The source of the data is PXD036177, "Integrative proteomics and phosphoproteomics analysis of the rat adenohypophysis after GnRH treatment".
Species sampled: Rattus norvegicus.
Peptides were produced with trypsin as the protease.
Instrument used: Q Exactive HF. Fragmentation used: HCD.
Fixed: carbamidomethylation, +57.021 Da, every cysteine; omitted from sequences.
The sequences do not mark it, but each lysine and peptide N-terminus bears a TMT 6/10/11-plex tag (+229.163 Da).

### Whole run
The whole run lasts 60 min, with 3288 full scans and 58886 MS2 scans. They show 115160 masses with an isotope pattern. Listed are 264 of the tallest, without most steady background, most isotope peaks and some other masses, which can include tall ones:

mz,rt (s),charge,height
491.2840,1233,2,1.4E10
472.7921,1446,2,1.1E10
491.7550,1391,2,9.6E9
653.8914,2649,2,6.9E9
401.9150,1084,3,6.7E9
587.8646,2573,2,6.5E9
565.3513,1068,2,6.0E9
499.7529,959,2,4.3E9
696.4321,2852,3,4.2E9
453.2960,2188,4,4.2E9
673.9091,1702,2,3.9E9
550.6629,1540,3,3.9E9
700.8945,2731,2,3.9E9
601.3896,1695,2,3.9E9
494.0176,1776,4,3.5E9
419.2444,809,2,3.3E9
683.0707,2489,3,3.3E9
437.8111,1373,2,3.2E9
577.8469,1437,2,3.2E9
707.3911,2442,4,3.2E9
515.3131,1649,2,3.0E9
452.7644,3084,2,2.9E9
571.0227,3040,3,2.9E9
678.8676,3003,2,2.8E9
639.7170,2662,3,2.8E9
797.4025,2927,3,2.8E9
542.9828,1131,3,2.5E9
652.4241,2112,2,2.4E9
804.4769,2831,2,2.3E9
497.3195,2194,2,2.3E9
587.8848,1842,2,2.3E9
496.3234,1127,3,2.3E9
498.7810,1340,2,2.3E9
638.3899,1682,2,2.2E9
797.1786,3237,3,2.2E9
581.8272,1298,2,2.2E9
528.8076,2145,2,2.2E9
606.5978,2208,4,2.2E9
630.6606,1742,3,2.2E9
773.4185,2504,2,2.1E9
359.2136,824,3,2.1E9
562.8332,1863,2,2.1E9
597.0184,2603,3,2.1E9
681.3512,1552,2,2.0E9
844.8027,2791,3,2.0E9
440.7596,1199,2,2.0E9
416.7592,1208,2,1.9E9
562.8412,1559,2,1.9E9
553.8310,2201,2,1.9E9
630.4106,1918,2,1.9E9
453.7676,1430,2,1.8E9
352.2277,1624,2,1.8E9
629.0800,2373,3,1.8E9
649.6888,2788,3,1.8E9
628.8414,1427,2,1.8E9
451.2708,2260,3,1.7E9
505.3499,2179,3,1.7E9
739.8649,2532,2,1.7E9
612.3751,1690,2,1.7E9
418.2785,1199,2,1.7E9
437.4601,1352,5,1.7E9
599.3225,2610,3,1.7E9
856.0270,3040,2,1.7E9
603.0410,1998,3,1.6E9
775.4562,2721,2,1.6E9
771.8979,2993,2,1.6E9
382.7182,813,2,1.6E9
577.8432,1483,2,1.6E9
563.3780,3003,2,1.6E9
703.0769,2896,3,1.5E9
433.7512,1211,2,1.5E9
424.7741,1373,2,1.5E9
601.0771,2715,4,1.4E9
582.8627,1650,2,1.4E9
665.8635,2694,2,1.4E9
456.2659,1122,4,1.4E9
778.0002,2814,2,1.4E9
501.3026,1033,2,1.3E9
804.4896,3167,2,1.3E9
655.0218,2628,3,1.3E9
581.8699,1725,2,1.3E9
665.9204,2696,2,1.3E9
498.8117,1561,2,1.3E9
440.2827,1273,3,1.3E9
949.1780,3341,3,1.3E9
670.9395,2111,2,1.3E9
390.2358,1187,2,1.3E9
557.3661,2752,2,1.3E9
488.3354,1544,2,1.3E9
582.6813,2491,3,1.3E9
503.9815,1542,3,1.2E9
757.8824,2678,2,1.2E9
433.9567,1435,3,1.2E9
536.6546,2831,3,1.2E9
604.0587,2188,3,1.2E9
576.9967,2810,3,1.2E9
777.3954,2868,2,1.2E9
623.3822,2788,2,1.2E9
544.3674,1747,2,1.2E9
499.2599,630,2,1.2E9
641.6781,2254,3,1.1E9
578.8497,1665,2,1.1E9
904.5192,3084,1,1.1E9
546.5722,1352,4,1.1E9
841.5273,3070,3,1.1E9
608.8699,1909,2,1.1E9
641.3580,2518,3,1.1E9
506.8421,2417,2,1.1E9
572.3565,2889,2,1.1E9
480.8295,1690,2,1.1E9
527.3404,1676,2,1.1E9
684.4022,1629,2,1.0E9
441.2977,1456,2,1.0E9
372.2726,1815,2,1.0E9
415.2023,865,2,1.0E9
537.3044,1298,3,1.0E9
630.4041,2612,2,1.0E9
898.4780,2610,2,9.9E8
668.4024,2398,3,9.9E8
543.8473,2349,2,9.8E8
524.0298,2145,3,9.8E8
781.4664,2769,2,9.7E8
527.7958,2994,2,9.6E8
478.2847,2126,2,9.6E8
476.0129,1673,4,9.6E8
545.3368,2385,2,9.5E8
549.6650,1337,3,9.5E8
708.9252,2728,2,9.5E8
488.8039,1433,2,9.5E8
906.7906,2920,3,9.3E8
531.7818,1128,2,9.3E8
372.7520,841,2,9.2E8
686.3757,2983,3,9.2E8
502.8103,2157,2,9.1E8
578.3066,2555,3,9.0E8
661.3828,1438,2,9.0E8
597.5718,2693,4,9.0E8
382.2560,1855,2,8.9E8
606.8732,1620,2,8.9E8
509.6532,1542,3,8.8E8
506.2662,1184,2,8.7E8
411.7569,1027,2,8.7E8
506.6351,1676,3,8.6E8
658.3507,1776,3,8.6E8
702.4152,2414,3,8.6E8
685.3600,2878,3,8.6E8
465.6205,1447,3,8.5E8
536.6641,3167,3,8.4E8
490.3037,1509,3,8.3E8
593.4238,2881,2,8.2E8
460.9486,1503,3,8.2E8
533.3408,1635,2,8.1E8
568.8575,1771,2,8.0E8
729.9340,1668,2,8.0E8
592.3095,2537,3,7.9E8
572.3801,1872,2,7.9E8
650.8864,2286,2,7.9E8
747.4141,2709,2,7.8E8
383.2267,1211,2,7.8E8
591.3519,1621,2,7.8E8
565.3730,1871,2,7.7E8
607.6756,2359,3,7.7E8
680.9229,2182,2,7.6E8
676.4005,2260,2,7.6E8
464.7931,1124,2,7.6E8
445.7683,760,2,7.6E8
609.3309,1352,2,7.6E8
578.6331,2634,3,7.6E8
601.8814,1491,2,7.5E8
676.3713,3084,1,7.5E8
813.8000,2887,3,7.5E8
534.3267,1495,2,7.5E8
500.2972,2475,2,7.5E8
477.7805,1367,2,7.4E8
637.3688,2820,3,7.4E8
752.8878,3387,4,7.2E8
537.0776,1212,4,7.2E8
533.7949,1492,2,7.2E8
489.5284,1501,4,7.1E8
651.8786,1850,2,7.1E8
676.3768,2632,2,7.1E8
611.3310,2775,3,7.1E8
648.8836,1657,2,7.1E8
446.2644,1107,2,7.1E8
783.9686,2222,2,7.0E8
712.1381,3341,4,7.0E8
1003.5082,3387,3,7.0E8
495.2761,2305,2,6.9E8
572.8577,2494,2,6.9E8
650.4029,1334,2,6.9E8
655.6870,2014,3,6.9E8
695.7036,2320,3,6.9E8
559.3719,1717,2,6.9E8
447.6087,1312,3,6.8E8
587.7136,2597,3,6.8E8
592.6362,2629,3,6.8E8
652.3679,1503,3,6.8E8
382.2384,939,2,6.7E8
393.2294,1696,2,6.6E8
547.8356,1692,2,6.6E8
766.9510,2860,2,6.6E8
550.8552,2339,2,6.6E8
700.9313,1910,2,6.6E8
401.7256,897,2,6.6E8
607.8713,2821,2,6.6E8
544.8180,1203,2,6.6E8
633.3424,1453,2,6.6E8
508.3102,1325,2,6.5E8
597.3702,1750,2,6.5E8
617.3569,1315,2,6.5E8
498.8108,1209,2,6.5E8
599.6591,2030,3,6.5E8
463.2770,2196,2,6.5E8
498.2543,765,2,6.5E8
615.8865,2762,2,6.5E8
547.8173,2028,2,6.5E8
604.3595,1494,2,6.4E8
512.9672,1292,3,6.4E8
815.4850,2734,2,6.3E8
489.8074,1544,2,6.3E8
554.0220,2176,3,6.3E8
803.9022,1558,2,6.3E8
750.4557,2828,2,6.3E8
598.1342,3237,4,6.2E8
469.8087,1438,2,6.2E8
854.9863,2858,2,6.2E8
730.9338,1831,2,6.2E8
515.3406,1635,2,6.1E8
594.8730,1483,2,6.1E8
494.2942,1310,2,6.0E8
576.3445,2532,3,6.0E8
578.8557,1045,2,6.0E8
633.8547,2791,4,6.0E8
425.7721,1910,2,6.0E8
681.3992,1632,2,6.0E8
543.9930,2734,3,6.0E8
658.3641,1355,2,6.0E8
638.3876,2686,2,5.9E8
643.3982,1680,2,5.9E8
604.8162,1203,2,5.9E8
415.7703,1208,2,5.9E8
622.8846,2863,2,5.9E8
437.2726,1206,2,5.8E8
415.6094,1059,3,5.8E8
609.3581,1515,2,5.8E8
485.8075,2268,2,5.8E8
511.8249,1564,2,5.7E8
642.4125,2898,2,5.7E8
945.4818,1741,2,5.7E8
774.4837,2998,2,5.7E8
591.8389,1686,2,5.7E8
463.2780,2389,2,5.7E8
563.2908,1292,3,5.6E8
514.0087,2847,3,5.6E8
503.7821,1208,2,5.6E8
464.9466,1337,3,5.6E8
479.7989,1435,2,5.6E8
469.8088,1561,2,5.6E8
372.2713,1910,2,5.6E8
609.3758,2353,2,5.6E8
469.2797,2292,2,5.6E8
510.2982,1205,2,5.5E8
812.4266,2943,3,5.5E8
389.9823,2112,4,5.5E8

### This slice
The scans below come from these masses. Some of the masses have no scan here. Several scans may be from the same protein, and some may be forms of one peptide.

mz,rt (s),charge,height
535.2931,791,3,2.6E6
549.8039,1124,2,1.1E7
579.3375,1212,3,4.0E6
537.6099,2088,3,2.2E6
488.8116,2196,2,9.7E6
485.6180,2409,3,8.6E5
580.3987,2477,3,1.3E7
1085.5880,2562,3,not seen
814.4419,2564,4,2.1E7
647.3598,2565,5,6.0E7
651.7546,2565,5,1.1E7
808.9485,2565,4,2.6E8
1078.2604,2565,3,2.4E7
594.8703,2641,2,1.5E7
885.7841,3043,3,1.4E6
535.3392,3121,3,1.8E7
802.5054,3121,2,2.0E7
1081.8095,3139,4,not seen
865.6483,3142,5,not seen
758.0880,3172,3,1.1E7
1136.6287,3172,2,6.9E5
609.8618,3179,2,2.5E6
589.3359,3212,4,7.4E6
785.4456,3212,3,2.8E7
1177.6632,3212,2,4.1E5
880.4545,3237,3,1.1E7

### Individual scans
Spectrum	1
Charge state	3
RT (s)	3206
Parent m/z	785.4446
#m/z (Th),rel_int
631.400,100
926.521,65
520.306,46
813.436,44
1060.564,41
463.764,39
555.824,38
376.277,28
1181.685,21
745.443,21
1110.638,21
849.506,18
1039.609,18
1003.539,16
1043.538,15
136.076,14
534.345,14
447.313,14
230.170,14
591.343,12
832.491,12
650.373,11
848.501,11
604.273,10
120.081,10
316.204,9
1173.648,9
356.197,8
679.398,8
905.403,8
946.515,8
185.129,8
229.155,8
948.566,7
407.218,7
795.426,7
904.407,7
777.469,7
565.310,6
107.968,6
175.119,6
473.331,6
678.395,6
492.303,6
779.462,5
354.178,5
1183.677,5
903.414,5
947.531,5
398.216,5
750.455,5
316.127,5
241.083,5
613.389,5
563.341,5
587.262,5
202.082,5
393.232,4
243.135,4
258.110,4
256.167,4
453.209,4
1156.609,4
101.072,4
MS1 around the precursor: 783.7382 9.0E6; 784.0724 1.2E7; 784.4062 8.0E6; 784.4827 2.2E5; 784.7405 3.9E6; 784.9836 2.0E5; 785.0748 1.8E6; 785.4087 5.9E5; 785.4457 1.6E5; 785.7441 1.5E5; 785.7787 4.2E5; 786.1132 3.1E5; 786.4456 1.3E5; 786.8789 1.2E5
Putative IDs: {"YVASYLLAALGGNSNPSAK": 0.99}
Matched peaks: y1 (376.277), y2 (447.313), y3 (534.345), y4 (631.400), y4²⁺ (316.204), y5 (745.443), y7 (946.515), y8 (1003.539), y9 (1060.564), y10 (1173.648), b1 (393.232), b2 (492.303), b3 (563.341), b4 (650.373), b5 (813.436), b6 (926.521), b7 (1039.609), b8 (1110.638), b9 (1181.685), y4-H2O (613.389), y9-NH3 (1043.538), y10-NH3 (1156.609), b5-H2O (795.426), int. LA (185.129), int. NS (202.082), int. LAA (256.167), int. NSN (316.127), Y immonium (136.076), whole tag (230.170)

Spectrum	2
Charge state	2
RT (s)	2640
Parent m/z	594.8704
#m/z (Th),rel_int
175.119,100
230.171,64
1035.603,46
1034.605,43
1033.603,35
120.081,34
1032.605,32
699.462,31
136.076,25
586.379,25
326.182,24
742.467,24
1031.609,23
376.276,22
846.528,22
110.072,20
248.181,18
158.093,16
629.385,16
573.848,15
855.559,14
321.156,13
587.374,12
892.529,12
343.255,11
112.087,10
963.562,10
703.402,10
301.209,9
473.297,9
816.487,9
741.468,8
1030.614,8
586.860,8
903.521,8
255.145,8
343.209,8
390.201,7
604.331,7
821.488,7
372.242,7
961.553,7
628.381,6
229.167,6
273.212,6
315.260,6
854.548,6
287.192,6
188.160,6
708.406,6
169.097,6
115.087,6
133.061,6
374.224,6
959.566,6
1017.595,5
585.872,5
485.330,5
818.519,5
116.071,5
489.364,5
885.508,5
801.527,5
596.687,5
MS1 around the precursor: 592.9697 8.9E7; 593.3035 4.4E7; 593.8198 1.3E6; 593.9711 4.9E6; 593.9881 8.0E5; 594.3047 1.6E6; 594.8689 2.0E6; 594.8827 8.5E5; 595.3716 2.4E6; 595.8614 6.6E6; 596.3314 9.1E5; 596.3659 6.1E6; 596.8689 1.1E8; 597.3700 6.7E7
Putative IDs: {"GSVLLFPAR": 0.99}
Matched peaks: y1 (175.119), y3 (343.209), b1 (287.192), b2 (374.224), b3 (473.297), b4 (586.379), b5 (699.462), b6 (846.528), y1-NH3 (158.093), y3-NH3 (326.182), R-NH3 immonium (112.087), F immonium (120.081), whole tag (230.171)

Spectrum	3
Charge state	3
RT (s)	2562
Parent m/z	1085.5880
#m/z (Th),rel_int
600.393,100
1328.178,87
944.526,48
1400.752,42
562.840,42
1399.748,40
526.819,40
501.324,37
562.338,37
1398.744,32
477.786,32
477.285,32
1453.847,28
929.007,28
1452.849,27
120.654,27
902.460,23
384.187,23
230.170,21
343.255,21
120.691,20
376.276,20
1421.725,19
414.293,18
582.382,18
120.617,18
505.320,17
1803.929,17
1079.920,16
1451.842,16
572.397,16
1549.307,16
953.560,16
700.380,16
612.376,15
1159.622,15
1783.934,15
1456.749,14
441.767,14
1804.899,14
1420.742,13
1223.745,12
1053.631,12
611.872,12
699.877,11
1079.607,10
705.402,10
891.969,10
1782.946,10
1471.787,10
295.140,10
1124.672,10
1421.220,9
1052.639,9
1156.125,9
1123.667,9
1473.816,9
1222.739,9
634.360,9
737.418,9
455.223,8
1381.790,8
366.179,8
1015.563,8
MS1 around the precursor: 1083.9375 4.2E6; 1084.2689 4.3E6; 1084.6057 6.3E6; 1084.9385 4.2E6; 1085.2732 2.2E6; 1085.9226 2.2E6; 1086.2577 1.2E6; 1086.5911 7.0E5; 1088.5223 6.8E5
Putative IDs: not identified

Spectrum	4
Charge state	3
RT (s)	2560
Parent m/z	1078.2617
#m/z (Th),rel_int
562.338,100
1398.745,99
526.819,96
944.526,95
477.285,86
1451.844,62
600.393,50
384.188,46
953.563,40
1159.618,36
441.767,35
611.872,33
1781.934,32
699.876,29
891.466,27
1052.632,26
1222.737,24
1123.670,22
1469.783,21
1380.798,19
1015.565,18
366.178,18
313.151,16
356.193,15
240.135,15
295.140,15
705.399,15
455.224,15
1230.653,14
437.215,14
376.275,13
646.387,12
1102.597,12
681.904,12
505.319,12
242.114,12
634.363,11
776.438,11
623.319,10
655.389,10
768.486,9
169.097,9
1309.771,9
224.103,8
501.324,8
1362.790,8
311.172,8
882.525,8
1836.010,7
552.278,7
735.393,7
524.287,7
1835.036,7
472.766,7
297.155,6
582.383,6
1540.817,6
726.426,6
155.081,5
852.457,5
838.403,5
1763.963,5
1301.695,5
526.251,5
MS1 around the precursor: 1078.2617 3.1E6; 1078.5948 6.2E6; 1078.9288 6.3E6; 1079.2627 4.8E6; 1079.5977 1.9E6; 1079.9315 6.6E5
Putative IDs: {"LASVPAGGAVAVSAAPGSAAPAAGSAPAAAEEK": 0.99}
Matched peaks: y1 (376.275), y2 (505.319), y3 (634.363), y4 (705.399), y5 (776.438), y7 (944.526), y7²⁺ (472.766), y8 (1015.565), y9 (1102.597), y10 (1159.618), y11 (1230.653), y12 (1301.695), y13 (1398.745), y13²⁺ (699.876), y14 (1469.783), y14²⁺ (735.393), y15 (1540.817), y18 (1781.934), y18²⁺ (891.466), b3 (501.324), b4 (600.393), b6 (768.486), b8 (882.525), b9 (953.563), b10 (1052.632), b11 (1123.670), b12 (1222.737), b13 (1309.771), b14 (1380.798), b15 (1451.844), b20 (1835.036), b4-H2O (582.383), b14-H2O (1362.790), int. PG (155.081), int. PA (169.097), int. PGS-H2O (224.103), int. AAP (240.135), int. PGS (242.114), int. AAPG (297.155), int. AAPA (311.172), int. APGS (313.151), int. PGSAA (384.188), int. PAAGSA (455.224)

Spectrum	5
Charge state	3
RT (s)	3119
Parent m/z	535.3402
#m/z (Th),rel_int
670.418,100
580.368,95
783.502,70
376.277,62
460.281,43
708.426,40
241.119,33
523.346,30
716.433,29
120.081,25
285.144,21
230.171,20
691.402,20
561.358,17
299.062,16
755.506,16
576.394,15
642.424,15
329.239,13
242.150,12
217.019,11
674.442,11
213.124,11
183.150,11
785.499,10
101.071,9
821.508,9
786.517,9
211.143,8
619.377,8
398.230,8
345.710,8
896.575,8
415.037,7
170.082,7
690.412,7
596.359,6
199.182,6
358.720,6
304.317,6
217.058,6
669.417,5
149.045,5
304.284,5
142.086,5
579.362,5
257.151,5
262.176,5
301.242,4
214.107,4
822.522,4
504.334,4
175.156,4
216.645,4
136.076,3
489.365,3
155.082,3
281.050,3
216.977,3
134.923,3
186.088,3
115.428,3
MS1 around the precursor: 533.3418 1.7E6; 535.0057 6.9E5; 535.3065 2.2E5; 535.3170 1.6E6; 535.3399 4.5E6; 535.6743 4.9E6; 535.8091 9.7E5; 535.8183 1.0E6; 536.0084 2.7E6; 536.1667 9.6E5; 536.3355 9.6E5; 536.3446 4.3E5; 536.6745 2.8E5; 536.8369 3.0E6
Putative IDs: {"VMPLIIQGFK": 0.99}
Matched peaks: y1 (376.277), y2 (523.346), y2²⁺ (262.176), y3 (580.368), y4 (708.426), y5 (821.508), b1 (329.239), b2 (460.281), b4 (670.418), b5 (783.502), y4-H2O (690.412), y4-NH3 (691.402), a1 (301.242), a4 (642.424), a5 (755.506), int. PL-CO (183.150), int. QG (186.088), int. PL (211.143), int. IQ (242.150), Q immonium (101.071), F immonium (120.081), whole tag (230.171)

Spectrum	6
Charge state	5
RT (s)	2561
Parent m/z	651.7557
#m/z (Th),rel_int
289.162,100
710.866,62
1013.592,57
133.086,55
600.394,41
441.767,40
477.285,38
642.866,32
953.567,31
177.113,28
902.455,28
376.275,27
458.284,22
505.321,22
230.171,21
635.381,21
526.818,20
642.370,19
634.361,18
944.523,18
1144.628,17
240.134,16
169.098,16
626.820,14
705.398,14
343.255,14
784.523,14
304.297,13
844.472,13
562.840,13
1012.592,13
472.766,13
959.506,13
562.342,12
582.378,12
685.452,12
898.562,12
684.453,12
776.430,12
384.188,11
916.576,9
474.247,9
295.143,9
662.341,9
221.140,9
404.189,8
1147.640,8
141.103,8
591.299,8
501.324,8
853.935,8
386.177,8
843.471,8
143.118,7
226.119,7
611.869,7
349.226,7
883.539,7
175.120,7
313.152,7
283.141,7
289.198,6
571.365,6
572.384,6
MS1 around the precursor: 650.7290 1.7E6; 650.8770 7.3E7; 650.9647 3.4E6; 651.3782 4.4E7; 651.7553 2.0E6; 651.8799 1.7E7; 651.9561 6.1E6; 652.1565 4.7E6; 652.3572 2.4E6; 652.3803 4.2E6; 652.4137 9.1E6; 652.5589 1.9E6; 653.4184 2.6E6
Putative IDs: none found

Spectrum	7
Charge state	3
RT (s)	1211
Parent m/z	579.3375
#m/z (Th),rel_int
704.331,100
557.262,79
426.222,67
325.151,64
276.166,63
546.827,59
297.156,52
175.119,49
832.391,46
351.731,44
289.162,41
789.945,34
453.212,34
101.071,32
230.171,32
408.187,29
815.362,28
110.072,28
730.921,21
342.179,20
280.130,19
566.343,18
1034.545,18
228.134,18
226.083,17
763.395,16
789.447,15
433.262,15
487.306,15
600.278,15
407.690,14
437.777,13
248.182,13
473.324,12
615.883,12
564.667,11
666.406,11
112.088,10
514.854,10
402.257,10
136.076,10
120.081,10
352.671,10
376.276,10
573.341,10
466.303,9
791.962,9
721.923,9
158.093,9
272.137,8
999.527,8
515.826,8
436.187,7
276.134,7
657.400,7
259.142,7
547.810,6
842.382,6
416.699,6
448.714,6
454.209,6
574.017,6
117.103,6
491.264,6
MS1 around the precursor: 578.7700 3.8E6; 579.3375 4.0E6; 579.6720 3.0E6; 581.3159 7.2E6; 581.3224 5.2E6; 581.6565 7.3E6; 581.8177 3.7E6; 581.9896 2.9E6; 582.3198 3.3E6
Putative IDs: {"KDTAVGTVTETR": 0.99}
Matched peaks: y1 (175.119), y2 (276.166), y7 (763.395), y10 (1034.545), b2²⁺ (351.731), b3²⁺ (402.257), b4²⁺ (437.777), b5²⁺ (487.306), b6²⁺ (515.826), b7²⁺ (566.343), b8²⁺ (615.883), b9²⁺ (666.406), b10²⁺ (730.921), y1-NH3 (158.093), y2-NH3 (259.142), b9-H2O²⁺ (657.400), b10-H2O²⁺ (721.923), precursor-H2O³⁺ (573.341), int. AVG (228.134), R-NH3 immonium (112.088), whole tag (230.171)

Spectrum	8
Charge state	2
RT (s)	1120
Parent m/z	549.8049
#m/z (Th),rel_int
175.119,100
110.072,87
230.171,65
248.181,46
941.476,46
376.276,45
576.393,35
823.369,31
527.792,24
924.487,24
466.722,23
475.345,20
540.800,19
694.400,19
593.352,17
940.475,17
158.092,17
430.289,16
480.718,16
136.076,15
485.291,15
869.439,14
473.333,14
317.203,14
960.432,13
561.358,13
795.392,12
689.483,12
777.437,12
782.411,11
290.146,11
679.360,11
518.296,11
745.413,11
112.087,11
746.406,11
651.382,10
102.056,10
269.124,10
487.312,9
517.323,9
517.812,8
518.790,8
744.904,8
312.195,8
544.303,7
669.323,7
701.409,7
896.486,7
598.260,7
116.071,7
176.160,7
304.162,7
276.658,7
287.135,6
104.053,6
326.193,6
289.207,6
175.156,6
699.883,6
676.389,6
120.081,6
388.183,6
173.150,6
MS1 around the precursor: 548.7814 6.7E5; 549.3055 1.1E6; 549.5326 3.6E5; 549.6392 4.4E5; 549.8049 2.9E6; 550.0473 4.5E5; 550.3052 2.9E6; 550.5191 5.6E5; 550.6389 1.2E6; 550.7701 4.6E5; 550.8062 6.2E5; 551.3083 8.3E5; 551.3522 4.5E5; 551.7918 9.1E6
Putative IDs: {"SLYTTER": 0.99}
Matched peaks: y1 (175.119), y2 (304.162), y5 (669.323), y6 (782.411), b1 (317.203), b2 (430.289), b3 (593.352), b4 (694.400), b6 (924.487), y1-NH3 (158.092), y2-NH3 (287.135), y3-NH3 (388.183), b4-H2O (676.389), b5-H2O (777.437), a1 (289.207), precursor-H2O²⁺ (540.800), E immonium (102.056), R-NH3 immonium (112.087), Y immonium (136.076), whole tag (230.171)

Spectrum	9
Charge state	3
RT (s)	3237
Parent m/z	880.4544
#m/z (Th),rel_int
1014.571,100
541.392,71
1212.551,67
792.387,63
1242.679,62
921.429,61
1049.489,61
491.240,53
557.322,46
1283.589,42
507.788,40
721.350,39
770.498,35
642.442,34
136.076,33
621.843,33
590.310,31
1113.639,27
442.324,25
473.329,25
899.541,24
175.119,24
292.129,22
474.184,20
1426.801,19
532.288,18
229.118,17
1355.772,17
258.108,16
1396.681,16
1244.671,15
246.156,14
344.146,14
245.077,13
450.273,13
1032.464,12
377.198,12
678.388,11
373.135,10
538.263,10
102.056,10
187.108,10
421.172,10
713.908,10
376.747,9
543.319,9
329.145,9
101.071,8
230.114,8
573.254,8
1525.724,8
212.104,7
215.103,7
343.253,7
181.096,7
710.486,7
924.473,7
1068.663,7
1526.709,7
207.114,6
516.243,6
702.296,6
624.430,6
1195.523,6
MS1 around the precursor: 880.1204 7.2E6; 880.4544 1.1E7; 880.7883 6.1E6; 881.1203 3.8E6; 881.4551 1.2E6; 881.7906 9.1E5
Putative IDs: {"LVVTQEDVELAYQEAMVNMAR as its M+1 isotope": 0.99}
Matched peaks: y1 (175.119), y2 (246.156), y3 (377.198), y4 (491.240), y5 (590.310), y6 (721.350), y7 (792.387), y8 (921.429), y9 (1049.489), y10 (1212.551), y11 (1283.589), y12 (1396.681), y13 (1525.724), b1 (343.253), b2 (442.324), b3 (541.392), b4 (642.442), b5 (770.498), b6 (899.541), b7 (1014.571), b8 (1113.639), b9 (1242.679), b10 (1355.772), b11 (1426.801), y9-NH3 (1032.464), y9-H2O²⁺ (516.243), y10-NH3 (1195.523), b4-H2O (624.430), int. DV-CO (187.108), int. TQ-H2O (212.104), int. DV (215.103), int. VE (229.118), int. TQ (230.114), int. ED (245.077), int. QE (258.108), int. YQ (292.129), int. QEA (329.145), int. EDV (344.146), int. QED (373.135), int. YQE (421.172), int. TQED (474.184), Q immonium (101.071), E immonium (102.056), Y immonium (136.076)

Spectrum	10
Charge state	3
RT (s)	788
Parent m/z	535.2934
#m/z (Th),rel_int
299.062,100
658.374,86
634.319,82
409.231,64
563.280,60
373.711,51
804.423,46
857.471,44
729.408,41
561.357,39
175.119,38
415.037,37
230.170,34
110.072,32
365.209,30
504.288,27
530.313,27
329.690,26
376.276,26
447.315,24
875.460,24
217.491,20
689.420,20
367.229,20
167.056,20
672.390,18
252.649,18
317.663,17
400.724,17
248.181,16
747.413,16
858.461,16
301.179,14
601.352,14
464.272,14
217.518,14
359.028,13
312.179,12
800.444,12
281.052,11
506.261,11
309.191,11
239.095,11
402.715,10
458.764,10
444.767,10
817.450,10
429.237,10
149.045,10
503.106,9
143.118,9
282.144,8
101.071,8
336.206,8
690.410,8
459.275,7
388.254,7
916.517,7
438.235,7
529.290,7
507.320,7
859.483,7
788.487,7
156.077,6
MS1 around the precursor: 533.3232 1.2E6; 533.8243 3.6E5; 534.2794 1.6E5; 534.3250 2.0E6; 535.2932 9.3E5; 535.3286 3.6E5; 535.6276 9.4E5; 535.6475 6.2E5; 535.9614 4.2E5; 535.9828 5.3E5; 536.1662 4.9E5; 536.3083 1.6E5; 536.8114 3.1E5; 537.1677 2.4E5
Putative IDs: {"AASAAGAAGLAGGHHR": 0.99}
Matched peaks: y1 (175.119), y2 (312.179), y4 (506.261), y5 (563.280), y5²⁺ (282.144), y6 (634.319), y6²⁺ (317.663), y8 (804.423), y8²⁺ (402.715), y9 (875.460), y9²⁺ (438.235), b3 (459.275), b4 (530.313), b5 (601.352), b6 (658.374), b7 (729.408), b8 (800.444), b9 (857.471), precursor-H2O³⁺ (529.290), H immonium (110.072), whole tag (230.170)
Likely also present: HHLEAVQNAK, charge 3, m/z 535.65; its peaks: y1 (376.276), y2 (447.315), b2 (504.288), y3 (561.357), y4 (689.420), y5 (788.487), b5 (817.450), b6 (916.517)

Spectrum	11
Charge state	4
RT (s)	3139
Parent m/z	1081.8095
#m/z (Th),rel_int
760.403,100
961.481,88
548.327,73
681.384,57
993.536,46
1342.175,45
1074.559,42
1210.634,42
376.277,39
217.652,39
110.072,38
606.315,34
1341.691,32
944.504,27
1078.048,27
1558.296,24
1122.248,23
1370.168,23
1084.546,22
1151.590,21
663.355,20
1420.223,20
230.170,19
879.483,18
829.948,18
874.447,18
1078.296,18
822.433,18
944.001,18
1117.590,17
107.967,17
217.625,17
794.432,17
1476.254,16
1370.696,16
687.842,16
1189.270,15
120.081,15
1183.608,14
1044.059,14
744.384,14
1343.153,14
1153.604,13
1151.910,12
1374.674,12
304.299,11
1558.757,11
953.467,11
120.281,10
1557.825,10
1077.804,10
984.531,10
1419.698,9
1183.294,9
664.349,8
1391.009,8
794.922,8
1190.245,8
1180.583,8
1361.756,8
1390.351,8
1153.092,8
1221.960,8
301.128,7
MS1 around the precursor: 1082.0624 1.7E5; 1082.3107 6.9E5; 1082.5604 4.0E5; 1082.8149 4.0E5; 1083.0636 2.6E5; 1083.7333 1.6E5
Putative IDs: {"FENAAAGNKPEAVEVTFADFDGVLYHISNPNGDK": 0.99}
Matched peaks: y1 (376.277), y3 (548.327), y9 (1210.634), b9 (1361.756), b9²⁺ (681.384), b11²⁺ (794.432), b12²⁺ (829.948), b13²⁺ (879.483), b14²⁺ (944.001), b15²⁺ (993.536), b16²⁺ (1044.059), b17²⁺ (1117.590), b18²⁺ (1153.092), b21²⁺ (1341.691), b22²⁺ (1370.168), b23²⁺ (1419.698), b24²⁺ (1476.254), b25²⁺ (1557.825), b26³⁺ (1084.546), b27³⁺ (1122.248), b29³⁺ (1189.270), b5-H2O (744.384), b15-H2O²⁺ (984.531), int. YH (301.128), H immonium (110.072), F immonium (120.081), whole tag (230.170), b14²⁺ 13C (944.504), b18²⁺ 13C (1153.604)

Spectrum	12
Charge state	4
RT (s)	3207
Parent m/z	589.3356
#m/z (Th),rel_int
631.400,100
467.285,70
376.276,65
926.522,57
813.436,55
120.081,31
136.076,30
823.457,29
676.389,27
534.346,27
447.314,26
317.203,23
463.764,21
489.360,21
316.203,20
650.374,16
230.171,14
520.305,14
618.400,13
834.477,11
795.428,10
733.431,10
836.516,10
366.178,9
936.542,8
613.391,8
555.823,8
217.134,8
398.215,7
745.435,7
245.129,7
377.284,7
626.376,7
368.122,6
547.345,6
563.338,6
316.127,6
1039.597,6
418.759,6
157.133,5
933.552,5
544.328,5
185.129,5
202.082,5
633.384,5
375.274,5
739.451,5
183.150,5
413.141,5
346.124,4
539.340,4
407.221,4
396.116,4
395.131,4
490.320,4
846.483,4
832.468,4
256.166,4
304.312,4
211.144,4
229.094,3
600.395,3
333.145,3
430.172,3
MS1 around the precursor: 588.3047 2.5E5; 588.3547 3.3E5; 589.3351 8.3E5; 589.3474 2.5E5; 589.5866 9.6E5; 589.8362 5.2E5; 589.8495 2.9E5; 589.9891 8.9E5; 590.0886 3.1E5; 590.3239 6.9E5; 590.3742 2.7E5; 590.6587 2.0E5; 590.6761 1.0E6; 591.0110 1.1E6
The same neutral mass as scan 1, in a different charge state and at about the same time. Recurring here: that scan's b6, b7, y1, y2, y3, y4, y4²⁺ and y5.
Putative IDs: {"YVASYLLAALGGNSNPSAK": 0.99}
Matched peaks: y1 (376.276), y2 (447.314), y3 (534.346), y4 (631.400), y4²⁺ (316.203), y5 (745.435), y6 (832.468), b3 (563.338), b4 (650.374), b5 (813.436), b6 (926.522), b7 (1039.597), y4-H2O (613.391), b5-H2O (795.428), int. LA-CO (157.133), int. LA (185.129), int. NS (202.082), int. GGN (229.094), int. LAA (256.166), int. NSN (316.127), Y immonium (136.076), whole tag (230.171)

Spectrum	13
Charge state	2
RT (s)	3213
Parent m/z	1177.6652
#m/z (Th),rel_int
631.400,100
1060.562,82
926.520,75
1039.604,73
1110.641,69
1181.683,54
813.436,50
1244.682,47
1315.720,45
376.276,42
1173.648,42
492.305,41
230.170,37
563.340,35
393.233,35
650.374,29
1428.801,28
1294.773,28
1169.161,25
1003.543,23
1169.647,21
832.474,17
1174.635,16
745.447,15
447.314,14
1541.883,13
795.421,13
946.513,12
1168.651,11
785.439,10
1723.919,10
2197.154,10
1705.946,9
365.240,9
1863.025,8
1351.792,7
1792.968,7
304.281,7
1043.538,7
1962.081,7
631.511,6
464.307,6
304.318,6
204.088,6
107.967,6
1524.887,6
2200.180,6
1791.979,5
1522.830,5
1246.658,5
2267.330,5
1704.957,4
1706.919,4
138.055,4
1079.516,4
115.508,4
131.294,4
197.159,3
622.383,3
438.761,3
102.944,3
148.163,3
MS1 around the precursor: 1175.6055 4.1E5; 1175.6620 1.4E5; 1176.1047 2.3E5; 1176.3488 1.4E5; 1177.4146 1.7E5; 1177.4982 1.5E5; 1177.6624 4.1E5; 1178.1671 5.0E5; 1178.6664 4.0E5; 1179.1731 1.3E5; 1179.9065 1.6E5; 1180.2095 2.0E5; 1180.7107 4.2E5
Same neutral mass as scan 12, in a different charge state and at about the same time. Recurring here: scan 12's b5, b6, b7, y1, y2, y4, y5 and y6.
Putative IDs: {"YVASYLLAALGGNSNPSAK": 0.99}
Matched peaks: y1 (376.276), y2 (447.314), y4 (631.400), y5 (745.447), y6 (832.474), y7 (946.513), y8 (1003.543), y9 (1060.562), y10 (1173.648), y11 (1244.682), y12 (1315.720), y13 (1428.801), y14 (1541.883), y15 (1704.957), y16 (1791.979), y17 (1863.025), y18 (1962.081), b1 (393.233), b2 (492.305), b3 (563.340), b4 (650.374), b5 (813.436), b6 (926.520), b7 (1039.604), b8 (1110.641), b9 (1181.683), b10 (1294.773), b11 (1351.792), b13 (1522.830), b15 (1723.919), y9-NH3 (1043.538), b5-H2O (795.421), b15-NH3 (1706.919), a1 (365.240), a2 (464.307), a5 (785.439), precursor-H2O²⁺ (1168.651), precursor-NH3²⁺ (1169.161), whole tag (230.170), y16 13C (1792.968)

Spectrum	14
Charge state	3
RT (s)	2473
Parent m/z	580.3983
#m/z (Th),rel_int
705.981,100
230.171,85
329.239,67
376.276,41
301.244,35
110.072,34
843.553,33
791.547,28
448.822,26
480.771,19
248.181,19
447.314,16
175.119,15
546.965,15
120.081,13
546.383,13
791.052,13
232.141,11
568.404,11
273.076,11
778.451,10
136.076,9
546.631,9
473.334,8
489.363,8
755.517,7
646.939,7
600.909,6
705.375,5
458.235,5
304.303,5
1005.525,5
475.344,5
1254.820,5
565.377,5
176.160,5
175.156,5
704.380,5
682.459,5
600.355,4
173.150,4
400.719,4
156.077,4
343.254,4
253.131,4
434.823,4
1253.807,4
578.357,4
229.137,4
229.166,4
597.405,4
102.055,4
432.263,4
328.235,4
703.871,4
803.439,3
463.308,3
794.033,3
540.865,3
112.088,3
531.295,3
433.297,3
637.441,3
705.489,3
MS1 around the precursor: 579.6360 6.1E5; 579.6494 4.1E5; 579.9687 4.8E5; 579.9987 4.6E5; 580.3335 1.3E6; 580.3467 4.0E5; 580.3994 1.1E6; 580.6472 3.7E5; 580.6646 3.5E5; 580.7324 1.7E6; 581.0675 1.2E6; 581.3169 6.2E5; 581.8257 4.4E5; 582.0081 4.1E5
Putative IDs: {"VPLKPSLVAK": 0.99}
Matched peaks: y1 (376.276), y2 (447.314), y3 (546.383), y6 (843.553), y7²⁺ (600.909), y9²⁺ (705.981), b1 (329.239), b4²⁺ (448.822), b6²⁺ (540.865), b7²⁺ (597.405), b8²⁺ (646.939), b9²⁺ (682.459), a1 (301.244), int. PLK (568.404), whole tag (230.171)

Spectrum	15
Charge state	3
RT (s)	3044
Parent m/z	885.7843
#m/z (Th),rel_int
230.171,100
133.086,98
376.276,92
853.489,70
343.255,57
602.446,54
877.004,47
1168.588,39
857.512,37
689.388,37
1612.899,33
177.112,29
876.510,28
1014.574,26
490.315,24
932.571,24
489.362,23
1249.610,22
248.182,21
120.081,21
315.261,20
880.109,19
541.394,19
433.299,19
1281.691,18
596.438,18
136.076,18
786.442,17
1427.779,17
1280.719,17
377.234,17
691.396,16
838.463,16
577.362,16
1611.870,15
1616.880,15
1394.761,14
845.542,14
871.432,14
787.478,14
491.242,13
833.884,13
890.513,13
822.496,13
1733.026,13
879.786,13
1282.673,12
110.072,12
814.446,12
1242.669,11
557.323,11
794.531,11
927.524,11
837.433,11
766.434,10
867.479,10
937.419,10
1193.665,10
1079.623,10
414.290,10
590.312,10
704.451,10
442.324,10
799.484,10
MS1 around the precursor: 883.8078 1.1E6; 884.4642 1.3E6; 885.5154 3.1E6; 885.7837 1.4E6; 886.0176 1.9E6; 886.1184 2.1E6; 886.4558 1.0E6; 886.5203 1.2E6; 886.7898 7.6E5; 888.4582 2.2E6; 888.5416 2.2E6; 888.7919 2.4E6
Putative IDs: {"LVVTQEDVELAYQEAM[+15.9949]VNMAR as its M+1 isotope": 0.70, "LVVTQEDVELAYQ[+0.9840]EAM[+15.9949]VNMAR": 0.10}
Deamidation and a 13C precursor both add about 1 Da.
Matched peaks for the leading candidate: y4 (491.242), y5 (590.312), y8 (937.419), b1 (343.255), b2 (442.324), b3 (541.394), b7 (1014.574), b9 (1242.669), a1 (315.261), precursor-NH3³⁺ (879.786), Y immonium (136.076), whole tag (230.171)

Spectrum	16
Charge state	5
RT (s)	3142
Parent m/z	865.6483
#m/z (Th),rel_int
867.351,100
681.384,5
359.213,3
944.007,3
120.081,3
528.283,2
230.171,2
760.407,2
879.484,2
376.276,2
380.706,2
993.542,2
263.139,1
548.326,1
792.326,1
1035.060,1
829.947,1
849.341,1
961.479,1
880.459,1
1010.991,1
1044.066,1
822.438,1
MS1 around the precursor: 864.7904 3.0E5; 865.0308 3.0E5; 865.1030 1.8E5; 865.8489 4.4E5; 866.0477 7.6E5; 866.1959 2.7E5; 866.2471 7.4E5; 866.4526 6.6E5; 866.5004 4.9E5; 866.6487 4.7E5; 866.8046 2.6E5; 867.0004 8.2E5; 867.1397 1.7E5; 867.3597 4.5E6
Same neutral mass as scan 11, in a different charge state and at about the same time. The peaks in common include scan 11's b9²⁺, b12²⁺, b13²⁺, b14²⁺, b15²⁺, b16²⁺, y1 and y3.
Putative IDs: {"FENAAAGNKPEAVEVTFADFDGVLYHISNPNGDK": 0.60}
Matched peaks: y1 (376.276), y3 (548.326), b9²⁺ (681.384), b12²⁺ (829.947), b13²⁺ (879.484), b14²⁺ (944.007), b15²⁺ (993.542), b16²⁺ (1044.066), b16-H2O²⁺ (1035.060), F immonium (120.081), whole tag (230.171)

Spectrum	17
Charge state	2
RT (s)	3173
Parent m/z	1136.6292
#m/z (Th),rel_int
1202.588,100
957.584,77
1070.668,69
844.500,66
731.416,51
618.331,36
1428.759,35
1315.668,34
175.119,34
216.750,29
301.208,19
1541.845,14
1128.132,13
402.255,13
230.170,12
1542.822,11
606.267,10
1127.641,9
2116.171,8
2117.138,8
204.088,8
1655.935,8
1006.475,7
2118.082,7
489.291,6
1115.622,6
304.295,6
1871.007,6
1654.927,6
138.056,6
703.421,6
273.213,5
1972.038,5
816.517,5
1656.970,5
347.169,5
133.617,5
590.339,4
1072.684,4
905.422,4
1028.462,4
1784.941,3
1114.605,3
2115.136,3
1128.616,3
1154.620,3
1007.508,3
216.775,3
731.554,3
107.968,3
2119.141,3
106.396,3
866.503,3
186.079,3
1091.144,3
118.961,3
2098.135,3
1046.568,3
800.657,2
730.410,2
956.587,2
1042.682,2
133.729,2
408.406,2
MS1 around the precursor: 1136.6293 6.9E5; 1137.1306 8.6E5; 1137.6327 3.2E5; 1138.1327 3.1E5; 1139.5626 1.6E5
Putative IDs: {"ATSELILLPVTGLECVGDR": 0.99}
Matched peaks: y1 (175.119), y3 (347.169), y5 (606.267), y8 (905.422), y9 (1006.475), y11 (1202.588), y12 (1315.668), y13 (1428.759), y14 (1541.845), y15 (1654.927), y17 (1871.007), y18 (1972.038), b1 (301.208), b2 (402.255), b3 (489.291), b4 (618.331), b5 (731.416), b6 (844.500), b7 (957.584), b8 (1070.668), b18 (2098.135), a1 (273.213), a4 (590.339), a5 (703.421), whole tag (230.170), y15 13C (1655.935)

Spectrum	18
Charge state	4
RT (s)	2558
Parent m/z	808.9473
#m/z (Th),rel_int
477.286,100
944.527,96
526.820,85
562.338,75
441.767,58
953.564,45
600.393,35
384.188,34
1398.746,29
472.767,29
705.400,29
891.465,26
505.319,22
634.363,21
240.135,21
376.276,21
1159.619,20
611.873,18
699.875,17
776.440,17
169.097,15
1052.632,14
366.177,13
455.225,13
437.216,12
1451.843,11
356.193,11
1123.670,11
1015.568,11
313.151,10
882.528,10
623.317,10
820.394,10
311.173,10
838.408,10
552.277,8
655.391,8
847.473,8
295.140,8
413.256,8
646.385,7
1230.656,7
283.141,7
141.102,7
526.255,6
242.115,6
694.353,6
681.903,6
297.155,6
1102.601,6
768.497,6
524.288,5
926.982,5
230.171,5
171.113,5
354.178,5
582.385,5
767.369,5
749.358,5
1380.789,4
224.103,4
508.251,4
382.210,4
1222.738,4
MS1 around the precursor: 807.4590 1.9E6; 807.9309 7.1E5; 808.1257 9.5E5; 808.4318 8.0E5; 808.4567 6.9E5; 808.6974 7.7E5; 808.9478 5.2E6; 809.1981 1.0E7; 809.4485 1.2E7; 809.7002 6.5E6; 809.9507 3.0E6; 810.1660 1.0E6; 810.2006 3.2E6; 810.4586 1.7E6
The same neutral mass as scan 4, at another charge and at about the same time. Shared peaks include that scan's y7²⁺, y8, y9, y10, y11, y13, y13²⁺ and y18²⁺.
Putative IDs: {"LASVPAGGAVAVSAAPGSAAPAAGSAPAAAEEK": 0.99}
Matched peaks: y1 (376.276), y2 (505.319), y3 (634.363), y4 (705.400), y5 (776.440), y6 (847.473), y7 (944.527), y7²⁺ (472.767), y8 (1015.568), y9 (1102.601), y10 (1159.619), y11 (1230.656), y13 (1398.746), y13²⁺ (699.875), y18²⁺ (891.465), y19²⁺ (926.982), b4 (600.393), b8 (882.528), b9 (953.564), b10 (1052.632), b11 (1123.670), b12 (1222.738), b15 (1451.843), b4-H2O (582.385), int. PA-CO (141.102), int. PA (169.097), int. AV (171.113), int. PGS-H2O (224.103), int. AAP (240.135), int. PGS (242.115), int. PAGG (283.141), int. AAPG (297.155), int. AAPA (311.173), int. APGS (313.151), int. PAGGA (354.178), int. PGSAA (384.188), int. PAAGSA (455.225), whole tag (230.171)

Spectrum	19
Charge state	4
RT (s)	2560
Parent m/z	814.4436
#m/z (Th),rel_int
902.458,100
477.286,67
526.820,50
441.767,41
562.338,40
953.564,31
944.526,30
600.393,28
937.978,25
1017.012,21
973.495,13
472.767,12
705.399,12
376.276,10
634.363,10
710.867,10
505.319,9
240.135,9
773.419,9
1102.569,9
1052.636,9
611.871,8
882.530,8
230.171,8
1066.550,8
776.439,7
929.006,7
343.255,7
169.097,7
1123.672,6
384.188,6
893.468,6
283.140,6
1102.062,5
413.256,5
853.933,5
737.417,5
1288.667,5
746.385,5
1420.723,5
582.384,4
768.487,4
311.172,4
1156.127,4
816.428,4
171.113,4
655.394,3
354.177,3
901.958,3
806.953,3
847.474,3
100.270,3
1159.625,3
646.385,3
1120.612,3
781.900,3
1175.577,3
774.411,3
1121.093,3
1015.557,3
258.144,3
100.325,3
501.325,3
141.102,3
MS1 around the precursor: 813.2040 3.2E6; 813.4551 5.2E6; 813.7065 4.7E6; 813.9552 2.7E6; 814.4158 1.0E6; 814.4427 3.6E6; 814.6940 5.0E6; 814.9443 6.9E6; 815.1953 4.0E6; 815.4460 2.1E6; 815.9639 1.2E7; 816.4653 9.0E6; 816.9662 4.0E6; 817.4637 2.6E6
Putative IDs: no peptide assigned

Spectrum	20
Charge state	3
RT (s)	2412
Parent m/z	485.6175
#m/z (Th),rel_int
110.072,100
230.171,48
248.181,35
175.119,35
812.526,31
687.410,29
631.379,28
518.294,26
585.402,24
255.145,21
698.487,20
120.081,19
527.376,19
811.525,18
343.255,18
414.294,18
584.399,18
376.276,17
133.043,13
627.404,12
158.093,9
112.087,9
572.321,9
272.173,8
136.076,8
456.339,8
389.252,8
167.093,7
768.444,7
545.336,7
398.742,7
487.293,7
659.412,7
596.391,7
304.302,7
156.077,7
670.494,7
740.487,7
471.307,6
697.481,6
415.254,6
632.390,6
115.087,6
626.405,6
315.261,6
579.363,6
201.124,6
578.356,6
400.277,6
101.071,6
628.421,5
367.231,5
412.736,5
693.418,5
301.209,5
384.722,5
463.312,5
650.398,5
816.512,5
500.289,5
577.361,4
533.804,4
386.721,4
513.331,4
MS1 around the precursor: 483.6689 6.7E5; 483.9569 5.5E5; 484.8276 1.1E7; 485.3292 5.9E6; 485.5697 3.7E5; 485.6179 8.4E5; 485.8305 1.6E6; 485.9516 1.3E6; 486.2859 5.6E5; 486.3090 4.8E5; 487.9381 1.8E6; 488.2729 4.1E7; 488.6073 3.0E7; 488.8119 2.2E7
Putative IDs: {"LALCHLELTR": 0.99}
Matched peaks: y1 (175.119), y3 (389.252), y4 (518.294), y5 (631.379), y6 (768.444), y6²⁺ (384.722), b1 (343.255), b2 (414.294), b3 (527.376), b4 (687.410), b5²⁺ (412.736), b7²⁺ (533.804), y1-NH3 (158.093), y4-H2O (500.289), a1 (315.261), a4 (659.412), H immonium (110.072), R-NH3 immonium (112.087), C(cam) immonium (133.043), whole tag (230.171)

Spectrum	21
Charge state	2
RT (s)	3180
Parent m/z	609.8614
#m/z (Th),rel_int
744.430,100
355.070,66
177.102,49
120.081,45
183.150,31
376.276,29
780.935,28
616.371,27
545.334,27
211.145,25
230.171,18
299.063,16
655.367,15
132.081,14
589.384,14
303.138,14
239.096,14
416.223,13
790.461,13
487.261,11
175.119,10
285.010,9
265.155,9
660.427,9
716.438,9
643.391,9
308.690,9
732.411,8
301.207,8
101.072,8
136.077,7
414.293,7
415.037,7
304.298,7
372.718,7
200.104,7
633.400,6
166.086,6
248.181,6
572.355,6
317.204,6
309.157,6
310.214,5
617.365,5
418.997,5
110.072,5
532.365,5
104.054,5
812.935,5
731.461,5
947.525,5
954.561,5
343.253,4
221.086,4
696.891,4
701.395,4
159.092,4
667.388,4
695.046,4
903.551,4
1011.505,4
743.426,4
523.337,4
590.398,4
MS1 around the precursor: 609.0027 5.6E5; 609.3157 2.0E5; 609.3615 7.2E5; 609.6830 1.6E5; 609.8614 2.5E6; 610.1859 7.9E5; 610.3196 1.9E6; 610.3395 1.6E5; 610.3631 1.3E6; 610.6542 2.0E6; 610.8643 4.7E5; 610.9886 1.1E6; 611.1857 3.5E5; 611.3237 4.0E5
Putative IDs: {"AIMAQPLVF": 0.99}
Matched peaks: y1 (166.086), y2 (265.155), b1 (301.207), b2 (414.293), b3 (545.334), b4 (616.371), b5 (744.430), b7 (954.561), a5 (716.438), int. PLV (310.214), Q immonium (101.072), M immonium (104.054), F immonium (120.081), whole tag (230.171)

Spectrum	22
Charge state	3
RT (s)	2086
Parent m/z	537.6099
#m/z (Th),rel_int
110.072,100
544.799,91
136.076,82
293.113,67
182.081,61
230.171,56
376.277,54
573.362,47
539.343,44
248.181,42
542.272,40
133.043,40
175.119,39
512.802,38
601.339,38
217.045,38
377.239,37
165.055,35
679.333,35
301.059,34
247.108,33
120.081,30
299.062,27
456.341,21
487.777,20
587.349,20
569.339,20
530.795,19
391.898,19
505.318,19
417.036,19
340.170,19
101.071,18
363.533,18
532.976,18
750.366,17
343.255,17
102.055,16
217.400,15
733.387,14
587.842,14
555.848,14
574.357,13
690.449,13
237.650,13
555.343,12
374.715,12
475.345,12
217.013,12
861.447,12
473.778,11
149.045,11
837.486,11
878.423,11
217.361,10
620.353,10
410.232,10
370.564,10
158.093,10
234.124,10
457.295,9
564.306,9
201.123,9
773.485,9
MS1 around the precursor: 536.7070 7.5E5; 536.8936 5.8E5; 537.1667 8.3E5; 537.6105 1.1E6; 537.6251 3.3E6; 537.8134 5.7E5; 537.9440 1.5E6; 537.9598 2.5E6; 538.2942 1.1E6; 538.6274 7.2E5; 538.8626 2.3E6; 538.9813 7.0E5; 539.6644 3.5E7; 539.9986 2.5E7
Putative IDs: {"FPVCQAHGYFR": 0.99}
Matched peaks: y1 (175.119), y4 (542.272), y5 (679.333), y5²⁺ (340.170), y6 (750.366), y7 (878.423), b1 (377.239), b3 (573.362), b4 (733.387), b5 (861.447), y1-NH3 (158.093), b3-H2O (555.343), Q immonium (101.071), H immonium (110.072), F immonium (120.081), C(cam) immonium (133.043), Y immonium (136.076), whole tag (230.171)

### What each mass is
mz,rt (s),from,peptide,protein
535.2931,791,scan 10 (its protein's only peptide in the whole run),AASAAGAAGLAGGHHR,Gtf2e1 (rests on one peptide)
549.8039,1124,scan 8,SLYTTER,Tra2b
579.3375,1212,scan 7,KDTAVGTVTETR,Kank1
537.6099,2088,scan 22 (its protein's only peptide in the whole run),FPVCQAHGYFR,Stk11 (rests on one peptide)
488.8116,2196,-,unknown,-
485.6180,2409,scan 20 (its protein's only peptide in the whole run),LALCHLELTR,Fcho1 (rests on one peptide)
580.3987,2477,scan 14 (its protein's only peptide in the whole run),VPLKPSLVAK,Pik3c2a (rests on one peptide)
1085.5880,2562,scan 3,unknown,-
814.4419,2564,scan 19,unknown,-
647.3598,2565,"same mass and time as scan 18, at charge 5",LASVPAGGAVAVSAAPGSAAPAAGSAPAAAEEK,Rplp2
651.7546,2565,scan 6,unknown,-
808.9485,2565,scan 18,LASVPAGGAVAVSAAPGSAAPAAGSAPAAAEEK,Rplp2
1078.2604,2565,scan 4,LASVPAGGAVAVSAAPGSAAPAAGSAPAAAEEK,Rplp2
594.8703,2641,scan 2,GSVLLFPAR,Wdr6
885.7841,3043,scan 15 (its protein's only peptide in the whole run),LVVTQEDVELAYQEAM[+15.9949]VNMAR as its M+1 isotope (uncertain),"Sephs1, if the peptide is right (rests on one peptide)"
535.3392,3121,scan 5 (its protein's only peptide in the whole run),VMPLIIQGFK,Sephs1 (rests on one peptide)
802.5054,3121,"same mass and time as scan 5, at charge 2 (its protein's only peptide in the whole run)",VMPLIIQGFK,Sephs1 (rests on one peptide)
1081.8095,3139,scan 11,FENAAAGNKPEAVEVTFADFDGVLYHISNPNGDK,Arpc2
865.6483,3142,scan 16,FENAAAGNKPEAVEVTFADFDGVLYHISNPNGDK (uncertain),"Arpc2, if the peptide is right"
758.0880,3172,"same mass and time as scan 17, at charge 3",ATSELILLPVTGLECVGDR,Wdr6
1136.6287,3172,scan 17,ATSELILLPVTGLECVGDR,Wdr6
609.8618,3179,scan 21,AIMAQPLVF,Kank1
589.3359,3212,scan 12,YVASYLLAALGGNSNPSAK,Rplp2
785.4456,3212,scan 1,YVASYLLAALGGNSNPSAK,Rplp2
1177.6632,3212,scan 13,YVASYLLAALGGNSNPSAK,Rplp2
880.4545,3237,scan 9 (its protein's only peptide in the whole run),LVVTQEDVELAYQEAMVNMAR as its M+1 isotope,Sephs1 (rests on one peptide)

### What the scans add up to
- Scans 1, 4, 12, 13 and 18: 2 peptides of Large ribosomal subunit protein P2 (Rplp2, P02401). These scans cover residues 3-21 and 62-94 of its 115 residues.
- Scans 2 and 17: 2 peptides of tRNA (34-2'-O)-methyltransferase regulator WDR6 (Wdr6, Q5XFW6). These scans cover residues 12-30 and 513-521 of its 1125 residues.
- Scans 5 and 9: 2 peptides of Selenide, water dikinase 1 (Sephs1, A6JLZ9). These scans cover residues 140-149 and 226-246 of its 392 residues. Scan 15 may belong here too.
- Scans 7 and 21: 2 peptides of KN motif and ankyrin repeat domains 1 (Kank1, A0A8I6GML0). These scans cover residues 457-468 and 538-546 of its 1389 residues.